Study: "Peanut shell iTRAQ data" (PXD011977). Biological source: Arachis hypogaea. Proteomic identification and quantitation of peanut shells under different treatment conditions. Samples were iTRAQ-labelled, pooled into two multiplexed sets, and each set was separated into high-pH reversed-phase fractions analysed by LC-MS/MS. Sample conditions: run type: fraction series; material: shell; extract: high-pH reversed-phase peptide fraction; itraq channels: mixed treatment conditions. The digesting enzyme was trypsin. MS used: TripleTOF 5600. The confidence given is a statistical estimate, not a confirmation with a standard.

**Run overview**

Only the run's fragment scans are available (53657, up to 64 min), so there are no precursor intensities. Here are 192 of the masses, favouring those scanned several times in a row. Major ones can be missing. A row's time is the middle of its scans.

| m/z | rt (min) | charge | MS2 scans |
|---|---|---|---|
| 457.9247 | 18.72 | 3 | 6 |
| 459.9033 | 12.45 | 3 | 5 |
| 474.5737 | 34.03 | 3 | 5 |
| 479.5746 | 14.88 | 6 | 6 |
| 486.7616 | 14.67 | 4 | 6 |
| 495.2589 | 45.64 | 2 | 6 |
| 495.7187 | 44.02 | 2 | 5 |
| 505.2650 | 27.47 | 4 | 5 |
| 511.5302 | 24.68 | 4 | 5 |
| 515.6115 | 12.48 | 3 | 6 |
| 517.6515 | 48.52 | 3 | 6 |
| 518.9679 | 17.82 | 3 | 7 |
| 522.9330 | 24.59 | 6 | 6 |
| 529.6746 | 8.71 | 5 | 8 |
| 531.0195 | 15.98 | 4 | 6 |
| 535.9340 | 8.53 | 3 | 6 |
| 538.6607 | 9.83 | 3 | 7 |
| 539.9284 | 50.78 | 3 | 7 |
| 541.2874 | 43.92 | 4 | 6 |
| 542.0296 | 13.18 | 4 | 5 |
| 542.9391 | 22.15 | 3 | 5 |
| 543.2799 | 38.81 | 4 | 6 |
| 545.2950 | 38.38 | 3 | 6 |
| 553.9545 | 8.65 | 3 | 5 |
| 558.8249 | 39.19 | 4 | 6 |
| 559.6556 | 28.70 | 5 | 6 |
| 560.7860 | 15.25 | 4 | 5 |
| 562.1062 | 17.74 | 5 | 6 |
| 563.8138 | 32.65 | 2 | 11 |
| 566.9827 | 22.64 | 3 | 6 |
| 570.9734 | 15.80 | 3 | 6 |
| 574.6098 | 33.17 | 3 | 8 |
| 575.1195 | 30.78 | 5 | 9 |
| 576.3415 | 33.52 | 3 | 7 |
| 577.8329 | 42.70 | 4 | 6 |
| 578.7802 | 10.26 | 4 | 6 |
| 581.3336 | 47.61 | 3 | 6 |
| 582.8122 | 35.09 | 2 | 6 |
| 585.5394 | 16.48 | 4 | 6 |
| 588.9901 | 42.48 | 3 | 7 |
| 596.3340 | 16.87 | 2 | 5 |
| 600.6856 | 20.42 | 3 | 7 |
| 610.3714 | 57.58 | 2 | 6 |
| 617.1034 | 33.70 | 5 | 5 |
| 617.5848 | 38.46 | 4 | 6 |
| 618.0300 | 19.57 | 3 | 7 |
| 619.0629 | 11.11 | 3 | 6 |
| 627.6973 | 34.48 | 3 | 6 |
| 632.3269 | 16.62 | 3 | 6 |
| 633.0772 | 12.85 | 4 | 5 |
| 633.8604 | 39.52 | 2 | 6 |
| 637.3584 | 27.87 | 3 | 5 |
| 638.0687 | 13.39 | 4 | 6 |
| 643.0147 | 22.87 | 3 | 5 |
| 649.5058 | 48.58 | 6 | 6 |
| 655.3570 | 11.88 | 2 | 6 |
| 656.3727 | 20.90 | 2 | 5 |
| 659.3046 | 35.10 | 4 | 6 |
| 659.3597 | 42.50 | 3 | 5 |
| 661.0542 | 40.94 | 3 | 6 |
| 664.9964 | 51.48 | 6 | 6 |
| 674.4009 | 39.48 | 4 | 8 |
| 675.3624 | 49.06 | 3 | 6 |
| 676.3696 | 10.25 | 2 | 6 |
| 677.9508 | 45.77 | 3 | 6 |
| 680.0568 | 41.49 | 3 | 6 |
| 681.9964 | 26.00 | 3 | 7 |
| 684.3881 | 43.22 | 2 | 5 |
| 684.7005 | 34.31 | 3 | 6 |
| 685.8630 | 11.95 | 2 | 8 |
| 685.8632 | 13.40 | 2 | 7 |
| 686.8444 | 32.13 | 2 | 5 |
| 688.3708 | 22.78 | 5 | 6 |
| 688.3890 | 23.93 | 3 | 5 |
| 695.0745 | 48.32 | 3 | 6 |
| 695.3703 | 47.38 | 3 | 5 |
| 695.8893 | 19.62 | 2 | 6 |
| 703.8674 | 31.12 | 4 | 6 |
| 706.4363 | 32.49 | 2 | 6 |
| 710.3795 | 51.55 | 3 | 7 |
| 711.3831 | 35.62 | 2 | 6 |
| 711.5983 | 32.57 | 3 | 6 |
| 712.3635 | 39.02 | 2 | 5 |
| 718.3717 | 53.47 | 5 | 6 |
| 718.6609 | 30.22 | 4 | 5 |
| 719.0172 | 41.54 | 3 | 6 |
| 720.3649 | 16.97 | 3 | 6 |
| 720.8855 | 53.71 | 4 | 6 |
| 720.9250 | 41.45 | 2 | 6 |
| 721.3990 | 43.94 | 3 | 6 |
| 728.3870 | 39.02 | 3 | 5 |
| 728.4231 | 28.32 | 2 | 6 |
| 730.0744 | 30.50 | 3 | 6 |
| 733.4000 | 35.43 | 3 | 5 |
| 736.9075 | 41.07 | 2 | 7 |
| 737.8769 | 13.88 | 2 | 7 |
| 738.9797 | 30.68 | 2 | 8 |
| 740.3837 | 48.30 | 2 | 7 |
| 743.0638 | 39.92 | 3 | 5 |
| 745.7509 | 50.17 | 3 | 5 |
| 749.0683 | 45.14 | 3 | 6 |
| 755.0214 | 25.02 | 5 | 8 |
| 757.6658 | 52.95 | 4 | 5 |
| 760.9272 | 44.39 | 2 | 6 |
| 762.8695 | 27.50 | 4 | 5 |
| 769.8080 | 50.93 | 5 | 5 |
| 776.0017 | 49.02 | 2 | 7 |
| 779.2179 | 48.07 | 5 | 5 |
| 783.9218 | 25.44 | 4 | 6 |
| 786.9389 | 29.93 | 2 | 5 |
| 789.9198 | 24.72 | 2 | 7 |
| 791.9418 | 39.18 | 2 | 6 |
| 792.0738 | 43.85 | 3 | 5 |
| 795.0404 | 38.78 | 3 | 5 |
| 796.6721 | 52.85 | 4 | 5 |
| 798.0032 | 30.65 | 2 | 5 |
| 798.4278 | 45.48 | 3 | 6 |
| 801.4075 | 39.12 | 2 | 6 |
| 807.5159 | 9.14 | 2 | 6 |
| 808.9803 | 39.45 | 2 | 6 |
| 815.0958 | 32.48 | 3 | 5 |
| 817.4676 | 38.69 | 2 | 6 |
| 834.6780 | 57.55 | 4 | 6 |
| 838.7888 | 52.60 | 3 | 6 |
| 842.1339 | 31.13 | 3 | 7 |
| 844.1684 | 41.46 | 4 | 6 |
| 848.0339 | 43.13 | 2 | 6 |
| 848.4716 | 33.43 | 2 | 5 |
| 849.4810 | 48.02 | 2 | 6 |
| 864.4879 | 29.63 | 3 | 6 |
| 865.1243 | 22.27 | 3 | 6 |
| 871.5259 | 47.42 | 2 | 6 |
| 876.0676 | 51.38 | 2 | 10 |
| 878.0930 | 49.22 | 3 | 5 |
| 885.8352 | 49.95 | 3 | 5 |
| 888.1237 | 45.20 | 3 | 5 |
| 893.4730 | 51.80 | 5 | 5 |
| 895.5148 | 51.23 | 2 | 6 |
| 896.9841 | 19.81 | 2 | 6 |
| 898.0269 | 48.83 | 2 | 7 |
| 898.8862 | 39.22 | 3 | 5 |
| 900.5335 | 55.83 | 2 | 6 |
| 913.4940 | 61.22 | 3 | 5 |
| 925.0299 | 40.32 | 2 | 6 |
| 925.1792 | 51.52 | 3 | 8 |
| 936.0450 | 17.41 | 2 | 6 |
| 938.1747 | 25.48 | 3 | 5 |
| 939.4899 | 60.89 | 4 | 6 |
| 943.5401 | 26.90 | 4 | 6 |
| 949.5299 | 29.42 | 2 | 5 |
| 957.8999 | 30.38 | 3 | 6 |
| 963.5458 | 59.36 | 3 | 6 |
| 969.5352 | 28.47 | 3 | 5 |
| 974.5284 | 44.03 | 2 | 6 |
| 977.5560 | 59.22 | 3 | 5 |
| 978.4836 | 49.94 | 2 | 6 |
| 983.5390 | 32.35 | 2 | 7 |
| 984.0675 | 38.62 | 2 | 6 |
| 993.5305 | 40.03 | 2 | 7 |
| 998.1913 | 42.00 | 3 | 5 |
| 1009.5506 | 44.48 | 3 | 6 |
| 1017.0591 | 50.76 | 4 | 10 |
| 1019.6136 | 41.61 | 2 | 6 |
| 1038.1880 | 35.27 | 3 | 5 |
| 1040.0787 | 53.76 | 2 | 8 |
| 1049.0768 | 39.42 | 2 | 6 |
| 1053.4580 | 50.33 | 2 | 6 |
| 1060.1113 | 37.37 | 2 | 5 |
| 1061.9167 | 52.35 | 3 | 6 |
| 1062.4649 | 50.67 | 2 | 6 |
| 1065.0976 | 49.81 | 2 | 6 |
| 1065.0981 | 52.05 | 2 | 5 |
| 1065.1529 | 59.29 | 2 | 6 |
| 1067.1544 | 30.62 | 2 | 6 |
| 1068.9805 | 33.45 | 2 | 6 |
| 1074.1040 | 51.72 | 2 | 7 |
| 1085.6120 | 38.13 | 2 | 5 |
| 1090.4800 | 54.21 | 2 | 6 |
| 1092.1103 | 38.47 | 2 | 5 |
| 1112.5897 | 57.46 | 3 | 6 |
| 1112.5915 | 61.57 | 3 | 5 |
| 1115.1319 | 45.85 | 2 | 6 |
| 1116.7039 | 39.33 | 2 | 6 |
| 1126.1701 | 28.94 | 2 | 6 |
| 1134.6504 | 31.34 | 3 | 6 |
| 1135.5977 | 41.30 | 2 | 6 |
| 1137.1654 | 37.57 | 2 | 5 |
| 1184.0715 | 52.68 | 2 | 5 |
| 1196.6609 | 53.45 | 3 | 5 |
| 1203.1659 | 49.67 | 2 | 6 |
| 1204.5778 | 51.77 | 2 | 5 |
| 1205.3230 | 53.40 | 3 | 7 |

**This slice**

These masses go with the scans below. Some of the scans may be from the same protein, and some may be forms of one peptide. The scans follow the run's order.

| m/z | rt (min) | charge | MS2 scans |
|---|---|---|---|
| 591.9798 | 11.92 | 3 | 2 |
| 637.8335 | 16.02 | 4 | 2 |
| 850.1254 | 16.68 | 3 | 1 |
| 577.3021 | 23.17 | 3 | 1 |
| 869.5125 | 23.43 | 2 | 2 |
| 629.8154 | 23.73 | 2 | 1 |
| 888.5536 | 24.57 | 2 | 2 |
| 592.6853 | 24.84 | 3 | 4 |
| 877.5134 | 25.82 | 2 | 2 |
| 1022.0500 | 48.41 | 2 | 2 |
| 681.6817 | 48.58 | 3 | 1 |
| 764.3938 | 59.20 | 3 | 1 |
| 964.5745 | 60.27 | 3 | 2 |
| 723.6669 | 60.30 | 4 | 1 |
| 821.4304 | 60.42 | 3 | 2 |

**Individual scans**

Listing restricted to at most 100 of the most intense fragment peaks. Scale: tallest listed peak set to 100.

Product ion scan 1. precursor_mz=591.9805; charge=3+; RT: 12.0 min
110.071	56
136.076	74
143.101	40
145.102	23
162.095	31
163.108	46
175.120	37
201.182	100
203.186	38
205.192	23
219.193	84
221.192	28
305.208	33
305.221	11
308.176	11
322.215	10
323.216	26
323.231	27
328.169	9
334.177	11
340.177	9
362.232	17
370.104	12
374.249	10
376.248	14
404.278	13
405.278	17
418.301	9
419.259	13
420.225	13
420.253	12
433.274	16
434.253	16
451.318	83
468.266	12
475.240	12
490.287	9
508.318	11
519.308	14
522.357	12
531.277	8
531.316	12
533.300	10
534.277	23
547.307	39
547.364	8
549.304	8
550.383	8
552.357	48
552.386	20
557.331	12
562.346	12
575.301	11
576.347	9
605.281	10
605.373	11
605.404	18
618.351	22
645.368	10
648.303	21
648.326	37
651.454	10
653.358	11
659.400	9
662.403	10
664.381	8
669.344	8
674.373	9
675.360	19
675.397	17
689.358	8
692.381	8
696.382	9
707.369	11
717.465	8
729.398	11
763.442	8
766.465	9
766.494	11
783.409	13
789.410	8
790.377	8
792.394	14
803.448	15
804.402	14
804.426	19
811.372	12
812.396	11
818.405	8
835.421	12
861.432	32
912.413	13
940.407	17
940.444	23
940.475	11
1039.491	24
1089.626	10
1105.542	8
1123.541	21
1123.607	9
Likeliest peptide: (+304.21)-GAGGAGEGFDVTK(+304.21)
Est. probability: 0.99
Peak identities:
b1	362.232
a2	405.278
b2	433.274
y1	451.318
b3	490.287
b4	547.307
y2	552.357
b5	618.351
b6	675.360
y4	766.465
b7	804.426
b8	861.432
b10-H2O	1105.542
b10	1123.541

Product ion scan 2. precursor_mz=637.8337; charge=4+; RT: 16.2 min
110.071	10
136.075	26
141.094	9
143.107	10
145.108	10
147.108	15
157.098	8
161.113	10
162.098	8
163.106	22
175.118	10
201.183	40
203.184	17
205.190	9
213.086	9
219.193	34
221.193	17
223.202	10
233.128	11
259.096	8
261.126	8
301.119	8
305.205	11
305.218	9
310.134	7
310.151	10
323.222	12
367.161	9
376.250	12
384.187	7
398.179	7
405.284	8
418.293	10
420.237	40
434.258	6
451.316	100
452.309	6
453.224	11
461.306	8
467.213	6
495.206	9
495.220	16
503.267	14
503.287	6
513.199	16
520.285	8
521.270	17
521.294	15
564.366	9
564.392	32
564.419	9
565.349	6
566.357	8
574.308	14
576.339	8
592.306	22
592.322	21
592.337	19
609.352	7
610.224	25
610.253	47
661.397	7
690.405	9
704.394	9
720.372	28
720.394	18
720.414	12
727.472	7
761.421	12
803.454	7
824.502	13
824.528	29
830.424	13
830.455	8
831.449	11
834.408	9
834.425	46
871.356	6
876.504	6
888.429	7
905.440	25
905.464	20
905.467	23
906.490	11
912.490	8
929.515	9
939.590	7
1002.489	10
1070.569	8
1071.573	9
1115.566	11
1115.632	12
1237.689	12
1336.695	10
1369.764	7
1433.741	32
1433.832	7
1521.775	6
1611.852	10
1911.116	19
Likeliest peptide: (+304.21)-DTAQNAPLPPDGQDPYIK(+304.21)
Est. probability: 0.99
Peak identities:
imm. Y	136.075
internal PPDG	367.161
b1	420.237
y1	451.316
internal PPDGQ	495.220
b2-H2O	503.267
b2	521.294
y2	564.392
b3-H2O	574.308
b3	592.322
b4	720.394
y3	727.472
y4	824.528
b5	834.425
b6-NH3	888.429
b6	905.464
y14-NH3(2+)	906.490
y9	1336.695
y10	1433.741

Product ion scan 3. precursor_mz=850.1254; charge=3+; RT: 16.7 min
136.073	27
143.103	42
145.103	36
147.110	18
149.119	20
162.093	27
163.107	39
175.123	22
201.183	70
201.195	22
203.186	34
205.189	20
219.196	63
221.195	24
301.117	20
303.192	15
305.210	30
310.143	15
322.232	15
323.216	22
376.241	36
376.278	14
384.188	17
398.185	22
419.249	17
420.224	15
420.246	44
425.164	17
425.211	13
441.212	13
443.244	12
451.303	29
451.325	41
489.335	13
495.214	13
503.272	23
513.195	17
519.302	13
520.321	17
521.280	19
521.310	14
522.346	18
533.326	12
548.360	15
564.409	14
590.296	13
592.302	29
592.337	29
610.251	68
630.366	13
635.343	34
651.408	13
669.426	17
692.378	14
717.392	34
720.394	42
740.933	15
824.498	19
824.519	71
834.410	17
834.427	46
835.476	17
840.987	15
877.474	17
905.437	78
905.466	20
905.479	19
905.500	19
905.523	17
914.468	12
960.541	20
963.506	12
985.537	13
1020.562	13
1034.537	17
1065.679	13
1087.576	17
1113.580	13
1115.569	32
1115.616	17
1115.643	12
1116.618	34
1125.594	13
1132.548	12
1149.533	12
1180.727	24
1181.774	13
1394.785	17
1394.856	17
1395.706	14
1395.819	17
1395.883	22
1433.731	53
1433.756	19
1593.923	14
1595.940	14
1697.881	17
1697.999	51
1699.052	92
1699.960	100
Same neutral mass as scan 2, in a different charge state and at about the same time. Shared peaks include scan 2's b1, b4, b5, b6, y1, y4 and y10.
Likeliest peptide: (+304.21)-DTAQNAPLPPDGQDPYIK(+304.21)
Est. probability: 0.99
Peak identities:
b1	420.246
y1	451.325
y2	564.409
b3	592.337
y10(2+)	717.392
b4	720.394
y4	824.519
b5	834.427
a6	877.474
b6	905.466
b8	1115.616
y10	1433.756

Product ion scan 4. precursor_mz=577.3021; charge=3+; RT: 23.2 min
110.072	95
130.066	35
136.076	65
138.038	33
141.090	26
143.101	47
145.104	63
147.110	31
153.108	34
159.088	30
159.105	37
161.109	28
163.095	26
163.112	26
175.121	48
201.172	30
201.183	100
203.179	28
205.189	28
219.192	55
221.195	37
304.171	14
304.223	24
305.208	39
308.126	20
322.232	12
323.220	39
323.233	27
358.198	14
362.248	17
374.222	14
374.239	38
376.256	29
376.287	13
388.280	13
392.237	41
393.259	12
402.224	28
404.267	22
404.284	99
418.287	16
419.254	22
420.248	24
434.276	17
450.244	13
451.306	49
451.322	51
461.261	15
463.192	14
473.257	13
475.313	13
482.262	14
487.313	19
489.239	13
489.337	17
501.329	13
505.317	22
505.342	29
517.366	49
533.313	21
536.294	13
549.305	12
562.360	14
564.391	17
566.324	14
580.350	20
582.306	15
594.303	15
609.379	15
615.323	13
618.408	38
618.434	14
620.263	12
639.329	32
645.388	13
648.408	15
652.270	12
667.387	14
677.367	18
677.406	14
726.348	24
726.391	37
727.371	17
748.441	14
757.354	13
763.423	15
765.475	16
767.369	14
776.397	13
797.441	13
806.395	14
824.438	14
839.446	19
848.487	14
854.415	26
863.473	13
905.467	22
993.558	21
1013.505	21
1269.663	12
Likeliest peptide: (+304.21)-VIMNNQSGYLMR
Est. probability: 0.99
Peak identities:
imm. Y	136.076
y1	175.121
a1	376.287
y3-NH3	402.224
b1	404.284
b2	517.366
y4	582.306
y5	639.329
b3	648.408
y6	726.348
y7	854.415

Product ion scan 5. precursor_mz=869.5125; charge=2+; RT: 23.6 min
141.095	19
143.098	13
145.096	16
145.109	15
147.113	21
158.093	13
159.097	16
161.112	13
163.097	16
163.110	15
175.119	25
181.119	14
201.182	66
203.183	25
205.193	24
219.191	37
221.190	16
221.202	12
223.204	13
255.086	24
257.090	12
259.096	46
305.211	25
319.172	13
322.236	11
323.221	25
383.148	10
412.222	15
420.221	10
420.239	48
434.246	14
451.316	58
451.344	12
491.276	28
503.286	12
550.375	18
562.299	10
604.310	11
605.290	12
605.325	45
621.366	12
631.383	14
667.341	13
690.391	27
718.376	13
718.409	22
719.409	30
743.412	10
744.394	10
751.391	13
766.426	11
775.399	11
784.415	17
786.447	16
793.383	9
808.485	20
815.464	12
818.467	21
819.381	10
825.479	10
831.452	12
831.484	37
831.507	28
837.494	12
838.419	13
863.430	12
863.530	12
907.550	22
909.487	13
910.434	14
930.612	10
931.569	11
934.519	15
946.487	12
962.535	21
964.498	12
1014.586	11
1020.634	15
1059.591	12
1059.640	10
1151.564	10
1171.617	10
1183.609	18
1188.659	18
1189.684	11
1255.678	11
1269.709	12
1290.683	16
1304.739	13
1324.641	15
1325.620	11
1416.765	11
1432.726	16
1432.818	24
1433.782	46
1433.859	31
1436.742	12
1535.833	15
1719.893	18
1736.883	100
Likeliest peptide: (+304.21)-DANLLVEEVK(+304.21)
Est. probability: 0.99
Peak identities:
b1	420.239
y1	451.316
b2	491.276
b3	605.325
b4	718.409
y4	808.485
b5	831.484
y5	907.550
y6	1020.634
b7	1059.591
b8-NH3	1171.617
b8	1188.659
b9-H2O	1269.709

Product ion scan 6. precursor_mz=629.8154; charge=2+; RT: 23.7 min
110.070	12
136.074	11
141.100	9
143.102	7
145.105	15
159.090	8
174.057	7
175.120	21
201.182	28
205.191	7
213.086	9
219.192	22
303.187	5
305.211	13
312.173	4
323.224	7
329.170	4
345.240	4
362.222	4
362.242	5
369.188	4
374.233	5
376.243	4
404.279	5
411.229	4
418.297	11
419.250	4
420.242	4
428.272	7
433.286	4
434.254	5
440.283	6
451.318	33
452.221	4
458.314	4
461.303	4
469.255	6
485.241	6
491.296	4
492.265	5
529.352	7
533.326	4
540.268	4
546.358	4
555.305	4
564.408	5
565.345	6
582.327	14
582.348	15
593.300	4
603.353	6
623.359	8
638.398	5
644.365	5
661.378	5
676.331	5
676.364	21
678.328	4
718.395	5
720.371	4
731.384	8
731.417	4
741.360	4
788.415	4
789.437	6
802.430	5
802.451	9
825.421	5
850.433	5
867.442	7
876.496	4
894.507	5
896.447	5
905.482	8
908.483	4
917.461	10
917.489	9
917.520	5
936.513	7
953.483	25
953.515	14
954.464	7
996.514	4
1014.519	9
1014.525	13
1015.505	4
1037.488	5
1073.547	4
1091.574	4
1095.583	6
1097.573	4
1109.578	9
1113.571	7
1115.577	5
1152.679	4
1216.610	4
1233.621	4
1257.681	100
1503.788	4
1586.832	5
Likeliest peptide: (+42.01)-MAPDASDALAVR
Est. probability: 0.90
Peak identities:
b1	174.057
y1	175.120
y4	458.314
y5	529.352
y6	644.365
y7	731.417
y8	802.451
y9	917.461
y10-H2O	996.514
y10	1014.519

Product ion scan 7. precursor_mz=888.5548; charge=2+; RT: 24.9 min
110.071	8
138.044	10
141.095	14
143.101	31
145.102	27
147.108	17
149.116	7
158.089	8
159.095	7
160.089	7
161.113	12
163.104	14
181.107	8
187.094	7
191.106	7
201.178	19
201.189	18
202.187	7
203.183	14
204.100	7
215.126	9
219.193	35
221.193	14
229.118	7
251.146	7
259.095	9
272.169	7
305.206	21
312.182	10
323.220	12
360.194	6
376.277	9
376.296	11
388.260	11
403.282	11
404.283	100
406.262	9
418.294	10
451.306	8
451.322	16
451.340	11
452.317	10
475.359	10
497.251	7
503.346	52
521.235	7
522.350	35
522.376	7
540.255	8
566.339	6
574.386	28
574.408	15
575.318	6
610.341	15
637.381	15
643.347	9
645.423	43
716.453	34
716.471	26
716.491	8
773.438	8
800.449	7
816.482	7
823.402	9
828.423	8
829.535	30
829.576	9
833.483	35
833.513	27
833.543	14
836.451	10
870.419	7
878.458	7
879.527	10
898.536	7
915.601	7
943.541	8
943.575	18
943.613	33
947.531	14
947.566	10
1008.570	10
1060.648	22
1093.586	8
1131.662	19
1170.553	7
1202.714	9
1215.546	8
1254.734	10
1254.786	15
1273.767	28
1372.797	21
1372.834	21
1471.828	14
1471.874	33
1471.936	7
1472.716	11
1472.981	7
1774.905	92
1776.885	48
Likeliest peptide: (+304.21)-VVAAALNPVDAK(+304.21)
Est. probability: 0.99
Peak identities:
b1	404.283
y1	451.322
a2	475.359
b2	503.346
y2	522.350
y8(2+)	566.339
b3	574.386
y3	637.381
b4	645.423
b5	716.453
y5-NH3	816.482
b6	829.535
y5	833.513
precursor-H2O(2+)	879.527
b7	943.575
y6	947.531
y7	1060.648
y8	1131.662
y9	1202.714
b10	1254.734
y11	1372.797

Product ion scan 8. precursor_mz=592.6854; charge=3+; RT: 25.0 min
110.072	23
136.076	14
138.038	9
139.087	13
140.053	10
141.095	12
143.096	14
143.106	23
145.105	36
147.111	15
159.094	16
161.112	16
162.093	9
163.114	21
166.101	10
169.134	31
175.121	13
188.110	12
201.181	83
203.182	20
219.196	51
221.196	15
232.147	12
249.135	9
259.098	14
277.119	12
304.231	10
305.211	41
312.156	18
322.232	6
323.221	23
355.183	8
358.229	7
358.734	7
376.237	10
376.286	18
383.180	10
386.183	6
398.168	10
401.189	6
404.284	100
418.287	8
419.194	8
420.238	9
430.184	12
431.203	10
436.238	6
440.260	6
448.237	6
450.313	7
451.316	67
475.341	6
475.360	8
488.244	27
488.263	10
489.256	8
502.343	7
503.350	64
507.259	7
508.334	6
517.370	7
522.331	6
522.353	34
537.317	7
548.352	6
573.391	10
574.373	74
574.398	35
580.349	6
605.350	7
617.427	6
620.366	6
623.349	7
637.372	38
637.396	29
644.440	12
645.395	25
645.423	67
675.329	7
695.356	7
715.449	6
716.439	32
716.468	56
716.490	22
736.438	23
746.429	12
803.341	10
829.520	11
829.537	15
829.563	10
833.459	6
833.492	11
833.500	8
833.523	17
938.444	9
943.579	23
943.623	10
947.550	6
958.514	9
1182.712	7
Same neutral mass as scan 7, at another charge and at about the same time. Recurring here: that scan's b5, b6, b7, y1, y2, y3, y5 and y6.
Likeliest peptide: (+304.21)-VVAAALNPVDAK(+304.21)
Est. probability: 0.99
Peak identities:
intact tag	305.211
internal PVD	312.156
a1	376.286
b1	404.284
y1	451.316
a2	475.360
b2	503.350
y2	522.353
a4	617.427
y3-NH3	620.366
y3	637.372
b4	645.423
b5	716.468
y4	736.438
b6	829.537
y5	833.500
b7	943.579
y6	947.550

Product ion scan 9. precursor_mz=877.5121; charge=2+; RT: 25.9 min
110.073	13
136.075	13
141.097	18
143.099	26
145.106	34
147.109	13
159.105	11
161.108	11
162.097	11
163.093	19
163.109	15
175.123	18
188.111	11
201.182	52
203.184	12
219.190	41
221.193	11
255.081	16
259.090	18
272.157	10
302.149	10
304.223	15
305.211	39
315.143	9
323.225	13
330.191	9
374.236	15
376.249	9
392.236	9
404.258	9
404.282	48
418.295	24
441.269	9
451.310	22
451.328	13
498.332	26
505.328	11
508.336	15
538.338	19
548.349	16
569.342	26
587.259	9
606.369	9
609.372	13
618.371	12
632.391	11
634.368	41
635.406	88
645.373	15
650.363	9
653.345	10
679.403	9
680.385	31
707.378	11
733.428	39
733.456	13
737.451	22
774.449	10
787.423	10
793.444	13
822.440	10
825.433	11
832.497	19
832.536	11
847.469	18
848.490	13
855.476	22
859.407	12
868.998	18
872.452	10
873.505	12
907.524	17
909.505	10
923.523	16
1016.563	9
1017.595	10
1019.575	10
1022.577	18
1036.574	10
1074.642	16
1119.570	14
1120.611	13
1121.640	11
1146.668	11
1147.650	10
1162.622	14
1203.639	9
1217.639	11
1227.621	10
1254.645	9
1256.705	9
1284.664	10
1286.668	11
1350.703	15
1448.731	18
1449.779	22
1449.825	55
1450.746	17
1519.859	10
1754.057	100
Likeliest peptide: (+304.21)-VFEINPDHPIIR
Est. probability: 0.98
Peak identities:
imm. H	110.073
intact tag	305.211
b1	404.282
y4	498.332
y5-NH3	618.371
y5	635.406
b3	680.385
y7	847.469
precursor-NH3(2+)	868.998
b5	907.524
b7	1119.570
y10	1203.639
y11	1350.703
b10-NH3	1449.779

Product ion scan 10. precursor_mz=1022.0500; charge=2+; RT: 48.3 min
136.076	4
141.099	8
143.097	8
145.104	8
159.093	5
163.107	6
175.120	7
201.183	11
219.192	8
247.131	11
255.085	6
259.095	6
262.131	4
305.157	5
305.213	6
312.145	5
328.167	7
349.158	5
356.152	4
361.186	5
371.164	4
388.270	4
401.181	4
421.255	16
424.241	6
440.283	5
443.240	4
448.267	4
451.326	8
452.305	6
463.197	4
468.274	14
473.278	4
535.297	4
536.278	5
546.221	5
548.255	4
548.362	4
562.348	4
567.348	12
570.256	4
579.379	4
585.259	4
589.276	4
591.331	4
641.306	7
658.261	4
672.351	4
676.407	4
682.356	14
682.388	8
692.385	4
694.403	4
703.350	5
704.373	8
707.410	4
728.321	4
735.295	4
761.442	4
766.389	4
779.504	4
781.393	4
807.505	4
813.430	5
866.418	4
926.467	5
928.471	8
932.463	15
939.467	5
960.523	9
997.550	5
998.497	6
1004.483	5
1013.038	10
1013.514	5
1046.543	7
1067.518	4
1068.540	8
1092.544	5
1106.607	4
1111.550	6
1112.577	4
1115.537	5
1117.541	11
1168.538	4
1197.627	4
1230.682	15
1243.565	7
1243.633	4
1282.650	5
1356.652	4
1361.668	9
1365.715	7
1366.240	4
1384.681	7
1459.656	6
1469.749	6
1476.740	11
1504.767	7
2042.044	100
Likeliest peptide: (+304.21)-YVDMIANPEVADVFR
Est. probability: 0.99
Peak identities:
imm. Y	136.076
y1	175.120
y2-NH3	305.157
intact tag	305.213
y3	421.255
a1	440.283
b1	468.274
y4	536.278
b2	567.348
y12-H2O(2+)	672.351
b3	682.388
b4	813.430
b6	997.550
precursor-H2O(2+)	1013.038
precursor-NH3(2+)	1013.514
y9	1046.543
y12	1361.668
y13	1476.740

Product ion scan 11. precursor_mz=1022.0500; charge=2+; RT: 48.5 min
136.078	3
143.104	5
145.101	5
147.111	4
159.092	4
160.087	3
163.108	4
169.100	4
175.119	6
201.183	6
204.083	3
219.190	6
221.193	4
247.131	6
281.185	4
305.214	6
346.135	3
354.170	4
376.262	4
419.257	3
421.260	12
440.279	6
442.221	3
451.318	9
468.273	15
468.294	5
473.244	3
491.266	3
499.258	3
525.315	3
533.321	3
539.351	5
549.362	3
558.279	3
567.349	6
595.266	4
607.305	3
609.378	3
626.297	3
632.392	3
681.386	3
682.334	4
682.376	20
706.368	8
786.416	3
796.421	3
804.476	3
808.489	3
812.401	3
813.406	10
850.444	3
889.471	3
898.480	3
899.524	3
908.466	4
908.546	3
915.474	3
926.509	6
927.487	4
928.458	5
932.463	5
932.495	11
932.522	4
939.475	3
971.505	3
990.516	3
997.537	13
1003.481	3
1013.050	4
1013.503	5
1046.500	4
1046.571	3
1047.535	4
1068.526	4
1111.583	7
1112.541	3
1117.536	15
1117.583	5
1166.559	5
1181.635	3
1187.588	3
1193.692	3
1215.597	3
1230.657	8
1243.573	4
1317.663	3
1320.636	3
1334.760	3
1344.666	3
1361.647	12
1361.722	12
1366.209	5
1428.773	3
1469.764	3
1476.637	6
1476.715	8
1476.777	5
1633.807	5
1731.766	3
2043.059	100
The same precursor as scan 10 and at about the same time. The peaks in common include that scan's b1, b2, b3, b6, y1, y3 and y13.
Likeliest peptide: (+304.21)-YVDMIANPEVADVFR
Est. probability: 0.99
Peak identities:
imm. Y	136.078
y1	175.119
intact tag	305.214
y3	421.260
a1	440.279
b1	468.273
a2	539.351
b2	567.349
y11-NH3(2+)	607.305
b3	682.376
b4	813.406
y8-NH3	915.474
b5	926.509
y8	932.495
b6	997.537
precursor-H2O(2+)	1013.050
precursor-NH3(2+)	1013.503
b7	1111.583
y10	1117.583
y11	1230.657
b9-NH3	1320.636
y12-NH3	1344.666
y12	1361.722
y13	1476.715
precursor	2043.059

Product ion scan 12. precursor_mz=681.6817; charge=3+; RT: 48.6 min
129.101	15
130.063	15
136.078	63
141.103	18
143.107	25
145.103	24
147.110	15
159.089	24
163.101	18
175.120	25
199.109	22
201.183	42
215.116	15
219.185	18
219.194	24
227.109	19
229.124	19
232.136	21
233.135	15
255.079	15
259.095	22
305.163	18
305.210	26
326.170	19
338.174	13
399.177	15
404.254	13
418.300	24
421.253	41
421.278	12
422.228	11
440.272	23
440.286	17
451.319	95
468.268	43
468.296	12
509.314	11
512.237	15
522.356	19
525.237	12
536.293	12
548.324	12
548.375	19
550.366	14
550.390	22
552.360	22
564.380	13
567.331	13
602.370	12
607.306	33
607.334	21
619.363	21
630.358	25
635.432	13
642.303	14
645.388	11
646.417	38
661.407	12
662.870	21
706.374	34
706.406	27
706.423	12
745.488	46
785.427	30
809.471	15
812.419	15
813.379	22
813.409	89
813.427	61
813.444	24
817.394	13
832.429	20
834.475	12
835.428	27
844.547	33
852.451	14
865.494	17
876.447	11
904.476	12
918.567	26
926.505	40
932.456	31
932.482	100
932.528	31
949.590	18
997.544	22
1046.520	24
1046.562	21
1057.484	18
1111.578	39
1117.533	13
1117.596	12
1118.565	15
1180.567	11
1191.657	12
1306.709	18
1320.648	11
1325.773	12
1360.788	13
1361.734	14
Same neutral mass as scan 10, at another charge and at about the same time. Recurring here: that scan's b1, b6, y1, y3 and y9.
Likeliest peptide: (+304.21)-YVDMIANPEVADVFR
Est. probability: 0.99
Peak identities:
imm. Y	136.078
y1	175.120
y2-NH3	305.163
intact tag	305.210
internal PEV	326.170
y3	421.253
a1	440.286
b1	468.268
internal PEVAD	512.237
y4	536.293
y11-NH3(2+)	607.306
b4	813.409
y7	835.428
b5	926.505
y8	932.482
b6	997.544
y9	1046.520
b7	1111.578
b9-NH3	1320.648

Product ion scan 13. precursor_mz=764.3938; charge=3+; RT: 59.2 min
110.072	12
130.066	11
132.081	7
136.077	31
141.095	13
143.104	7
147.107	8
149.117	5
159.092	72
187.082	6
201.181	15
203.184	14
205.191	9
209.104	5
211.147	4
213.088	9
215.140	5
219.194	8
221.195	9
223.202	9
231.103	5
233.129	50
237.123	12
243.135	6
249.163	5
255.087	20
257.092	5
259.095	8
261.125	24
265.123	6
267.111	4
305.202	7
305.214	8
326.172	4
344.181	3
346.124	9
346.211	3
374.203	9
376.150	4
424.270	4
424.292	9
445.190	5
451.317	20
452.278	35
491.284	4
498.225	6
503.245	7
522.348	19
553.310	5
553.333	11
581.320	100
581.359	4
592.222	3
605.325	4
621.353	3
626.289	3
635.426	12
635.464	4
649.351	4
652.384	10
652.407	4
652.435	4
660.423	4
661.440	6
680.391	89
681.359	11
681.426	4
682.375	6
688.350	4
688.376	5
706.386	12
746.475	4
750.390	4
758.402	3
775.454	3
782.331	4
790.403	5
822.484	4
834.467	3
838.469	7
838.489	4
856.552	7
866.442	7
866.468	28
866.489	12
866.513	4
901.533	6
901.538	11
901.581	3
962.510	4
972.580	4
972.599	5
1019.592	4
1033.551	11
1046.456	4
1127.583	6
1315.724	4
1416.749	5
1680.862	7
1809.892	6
Likeliest peptide: no peptide assigned
Some peaks fit a peptide that may have been co-isolated: (+304.21)-FEVWPYLETYTEDVAHELAK(+304.21) (4+), giving y1 451.317, b2 581.320, b3 680.391, b4 866.468, y5 901.538, y6 972.580, y9 1315.724

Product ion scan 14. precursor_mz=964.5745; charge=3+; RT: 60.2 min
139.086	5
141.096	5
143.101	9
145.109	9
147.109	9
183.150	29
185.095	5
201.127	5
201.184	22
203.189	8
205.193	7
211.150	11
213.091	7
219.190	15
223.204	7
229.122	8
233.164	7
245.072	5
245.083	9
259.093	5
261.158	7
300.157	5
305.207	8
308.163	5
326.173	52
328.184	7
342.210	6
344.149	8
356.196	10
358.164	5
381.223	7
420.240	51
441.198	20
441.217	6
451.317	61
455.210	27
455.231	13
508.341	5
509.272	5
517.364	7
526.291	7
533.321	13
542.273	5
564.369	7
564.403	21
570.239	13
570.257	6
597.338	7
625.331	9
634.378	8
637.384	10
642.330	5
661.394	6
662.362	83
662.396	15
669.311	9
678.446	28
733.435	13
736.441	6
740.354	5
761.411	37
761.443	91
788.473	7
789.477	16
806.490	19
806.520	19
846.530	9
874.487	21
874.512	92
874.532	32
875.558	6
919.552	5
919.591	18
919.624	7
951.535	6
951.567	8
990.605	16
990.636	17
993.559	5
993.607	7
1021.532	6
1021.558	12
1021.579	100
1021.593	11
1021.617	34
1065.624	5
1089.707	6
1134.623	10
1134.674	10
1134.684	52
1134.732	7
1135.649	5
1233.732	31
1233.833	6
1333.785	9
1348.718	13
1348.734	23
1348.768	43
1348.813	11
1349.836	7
Likeliest peptide: (+304.21)-DLEVLFLVDPIDEVAIQNLK(+304.21)
Est. probability: 0.99
Peak identities:
internal EVA	300.157
internal DPI	326.173
internal LVD	328.184
internal IQN	356.196
internal IDE	358.164
b1	420.240
internal DPID	441.198
y1	451.317
b2	533.321
y2	564.403
a3	634.378
b3	662.362
y3	678.446
a4	733.435
b4	761.443
y4-NH3	789.477
y4	806.490
a5	846.530
b5	874.512
y5	919.591
y6	990.636
b6	1021.593
y7	1089.707
b7	1134.674
b8	1233.732
y9	1333.785
b9	1348.768

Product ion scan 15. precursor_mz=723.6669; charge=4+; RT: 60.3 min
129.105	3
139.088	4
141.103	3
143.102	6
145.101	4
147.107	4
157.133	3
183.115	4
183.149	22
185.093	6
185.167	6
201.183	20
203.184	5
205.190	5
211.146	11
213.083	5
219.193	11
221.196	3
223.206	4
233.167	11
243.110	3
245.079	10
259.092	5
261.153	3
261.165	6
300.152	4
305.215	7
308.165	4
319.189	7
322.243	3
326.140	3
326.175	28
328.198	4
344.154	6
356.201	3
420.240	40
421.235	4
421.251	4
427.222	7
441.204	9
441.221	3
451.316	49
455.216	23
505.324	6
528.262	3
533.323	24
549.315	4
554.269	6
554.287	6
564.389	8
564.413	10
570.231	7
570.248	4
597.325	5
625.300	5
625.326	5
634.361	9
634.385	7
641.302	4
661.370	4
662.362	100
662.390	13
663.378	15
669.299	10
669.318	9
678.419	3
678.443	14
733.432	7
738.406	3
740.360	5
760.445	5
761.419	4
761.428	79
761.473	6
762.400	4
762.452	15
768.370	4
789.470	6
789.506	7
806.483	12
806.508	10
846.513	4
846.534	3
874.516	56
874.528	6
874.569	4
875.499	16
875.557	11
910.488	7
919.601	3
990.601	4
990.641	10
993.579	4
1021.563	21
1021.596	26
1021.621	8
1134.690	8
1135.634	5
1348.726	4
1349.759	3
Same neutral mass as scan 14, at another charge and at about the same time. Recurring here: that scan's b6, b7, y1, y2, y3, y4, y5 and y6.
Likeliest peptide: (+304.21)-DLEVLFLVDPIDEVAIQNLK(+304.21)
Est. probability: 0.99
Peak identities:
internal PI-CO	183.149
internal PI	211.146
internal QN	243.110
internal DE	245.079
intact tag	305.215
b1	420.240
y1	451.316
internal PIDE	455.216
a2	505.324
b2	533.323
y2	564.413
a3	634.361
b3	662.362
y3	678.443
b4	761.428
y4-NH3	789.470
y4	806.508
b5	874.516
y5	919.601
y6	990.641
b6	1021.596
b7	1134.690

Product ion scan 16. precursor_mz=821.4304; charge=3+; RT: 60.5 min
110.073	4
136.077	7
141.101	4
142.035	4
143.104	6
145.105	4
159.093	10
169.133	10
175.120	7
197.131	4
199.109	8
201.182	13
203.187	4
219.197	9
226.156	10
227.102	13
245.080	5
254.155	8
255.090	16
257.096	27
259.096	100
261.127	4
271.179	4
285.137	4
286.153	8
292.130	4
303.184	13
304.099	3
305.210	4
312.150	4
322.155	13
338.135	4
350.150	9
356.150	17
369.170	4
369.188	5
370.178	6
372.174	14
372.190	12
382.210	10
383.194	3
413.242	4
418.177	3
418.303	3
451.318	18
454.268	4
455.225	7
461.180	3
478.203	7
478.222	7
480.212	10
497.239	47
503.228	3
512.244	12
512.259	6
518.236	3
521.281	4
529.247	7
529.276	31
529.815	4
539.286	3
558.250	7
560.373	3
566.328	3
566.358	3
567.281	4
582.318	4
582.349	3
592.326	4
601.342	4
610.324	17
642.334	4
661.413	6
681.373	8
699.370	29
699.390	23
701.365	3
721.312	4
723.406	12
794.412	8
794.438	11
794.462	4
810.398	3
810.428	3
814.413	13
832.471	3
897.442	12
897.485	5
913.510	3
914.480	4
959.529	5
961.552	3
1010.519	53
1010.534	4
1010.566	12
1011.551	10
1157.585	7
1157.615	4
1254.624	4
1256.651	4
Likeliest peptide: no confident match

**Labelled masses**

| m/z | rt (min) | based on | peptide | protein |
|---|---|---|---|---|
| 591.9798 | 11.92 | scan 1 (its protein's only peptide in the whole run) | (+304.21)-GAGGAGEGFDVTK(+304.21) | 60S ribosomal protein L6 (A0A444YQZ9) (rests on one peptide) |
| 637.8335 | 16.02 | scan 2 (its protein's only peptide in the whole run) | (+304.21)-DTAQNAPLPPDGQDPYIK(+304.21) | Apyrase (A0A445CT07) (rests on one peptide) |
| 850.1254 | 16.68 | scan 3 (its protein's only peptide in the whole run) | (+304.21)-DTAQNAPLPPDGQDPYIK(+304.21) | Apyrase (A0A445CT07) (rests on one peptide) |
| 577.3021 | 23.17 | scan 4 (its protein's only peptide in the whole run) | (+304.21)-VIMNNQSGYLMR | Glutathione synthetase (A0A444YK58) (rests on one peptide) |
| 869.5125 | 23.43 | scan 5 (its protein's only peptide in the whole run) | (+304.21)-DANLLVEEVK(+304.21) | Golgi to ER traffic protein (A0A445DEM7) (rests on one peptide) |
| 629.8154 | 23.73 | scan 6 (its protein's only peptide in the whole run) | (+42.01)-MAPDASDALAVR | Serine/threonine-protein kinase BSK1-like TPR repeats domain-containing protein (A0A445CNZ8) (rests on one peptide) |
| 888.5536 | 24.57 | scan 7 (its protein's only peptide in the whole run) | (+304.21)-VVAAALNPVDAK(+304.21) | Enoyl reductase (ER) domain-containing protein (A0A445DPJ0) (rests on one peptide) |
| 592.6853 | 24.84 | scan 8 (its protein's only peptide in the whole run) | (+304.21)-VVAAALNPVDAK(+304.21) | Enoyl reductase (ER) domain-containing protein (A0A445DPJ0) (rests on one peptide) |
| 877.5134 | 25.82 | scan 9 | (+304.21)-VFEINPDHPIIR | Uncharacterized protein (A0A445C2U4) |
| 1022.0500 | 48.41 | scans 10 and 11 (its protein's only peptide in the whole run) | (+304.21)-YVDMIANPEVADVFR | Lysine--tRNA ligase (A0A444XEC1) (rests on one peptide) |
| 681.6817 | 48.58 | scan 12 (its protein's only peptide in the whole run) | (+304.21)-YVDMIANPEVADVFR | Lysine--tRNA ligase (A0A444XEC1) (rests on one peptide) |
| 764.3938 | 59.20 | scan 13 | unknown | - |
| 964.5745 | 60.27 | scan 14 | (+304.21)-DLEVLFLVDPIDEVAIQNLK(+304.21) | Uncharacterized protein (A0A445C2U4) |
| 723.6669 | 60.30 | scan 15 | (+304.21)-DLEVLFLVDPIDEVAIQNLK(+304.21) | Uncharacterized protein (A0A445C2U4) |
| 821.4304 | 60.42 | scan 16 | unknown | - |

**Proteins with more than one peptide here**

- Scans 9, 14 and 15: 2 peptides of Uncharacterized protein (Ahy_A07g031073, A0A445C2U4). These scans cover residues 572-591 and 688-699 of its 789 residues.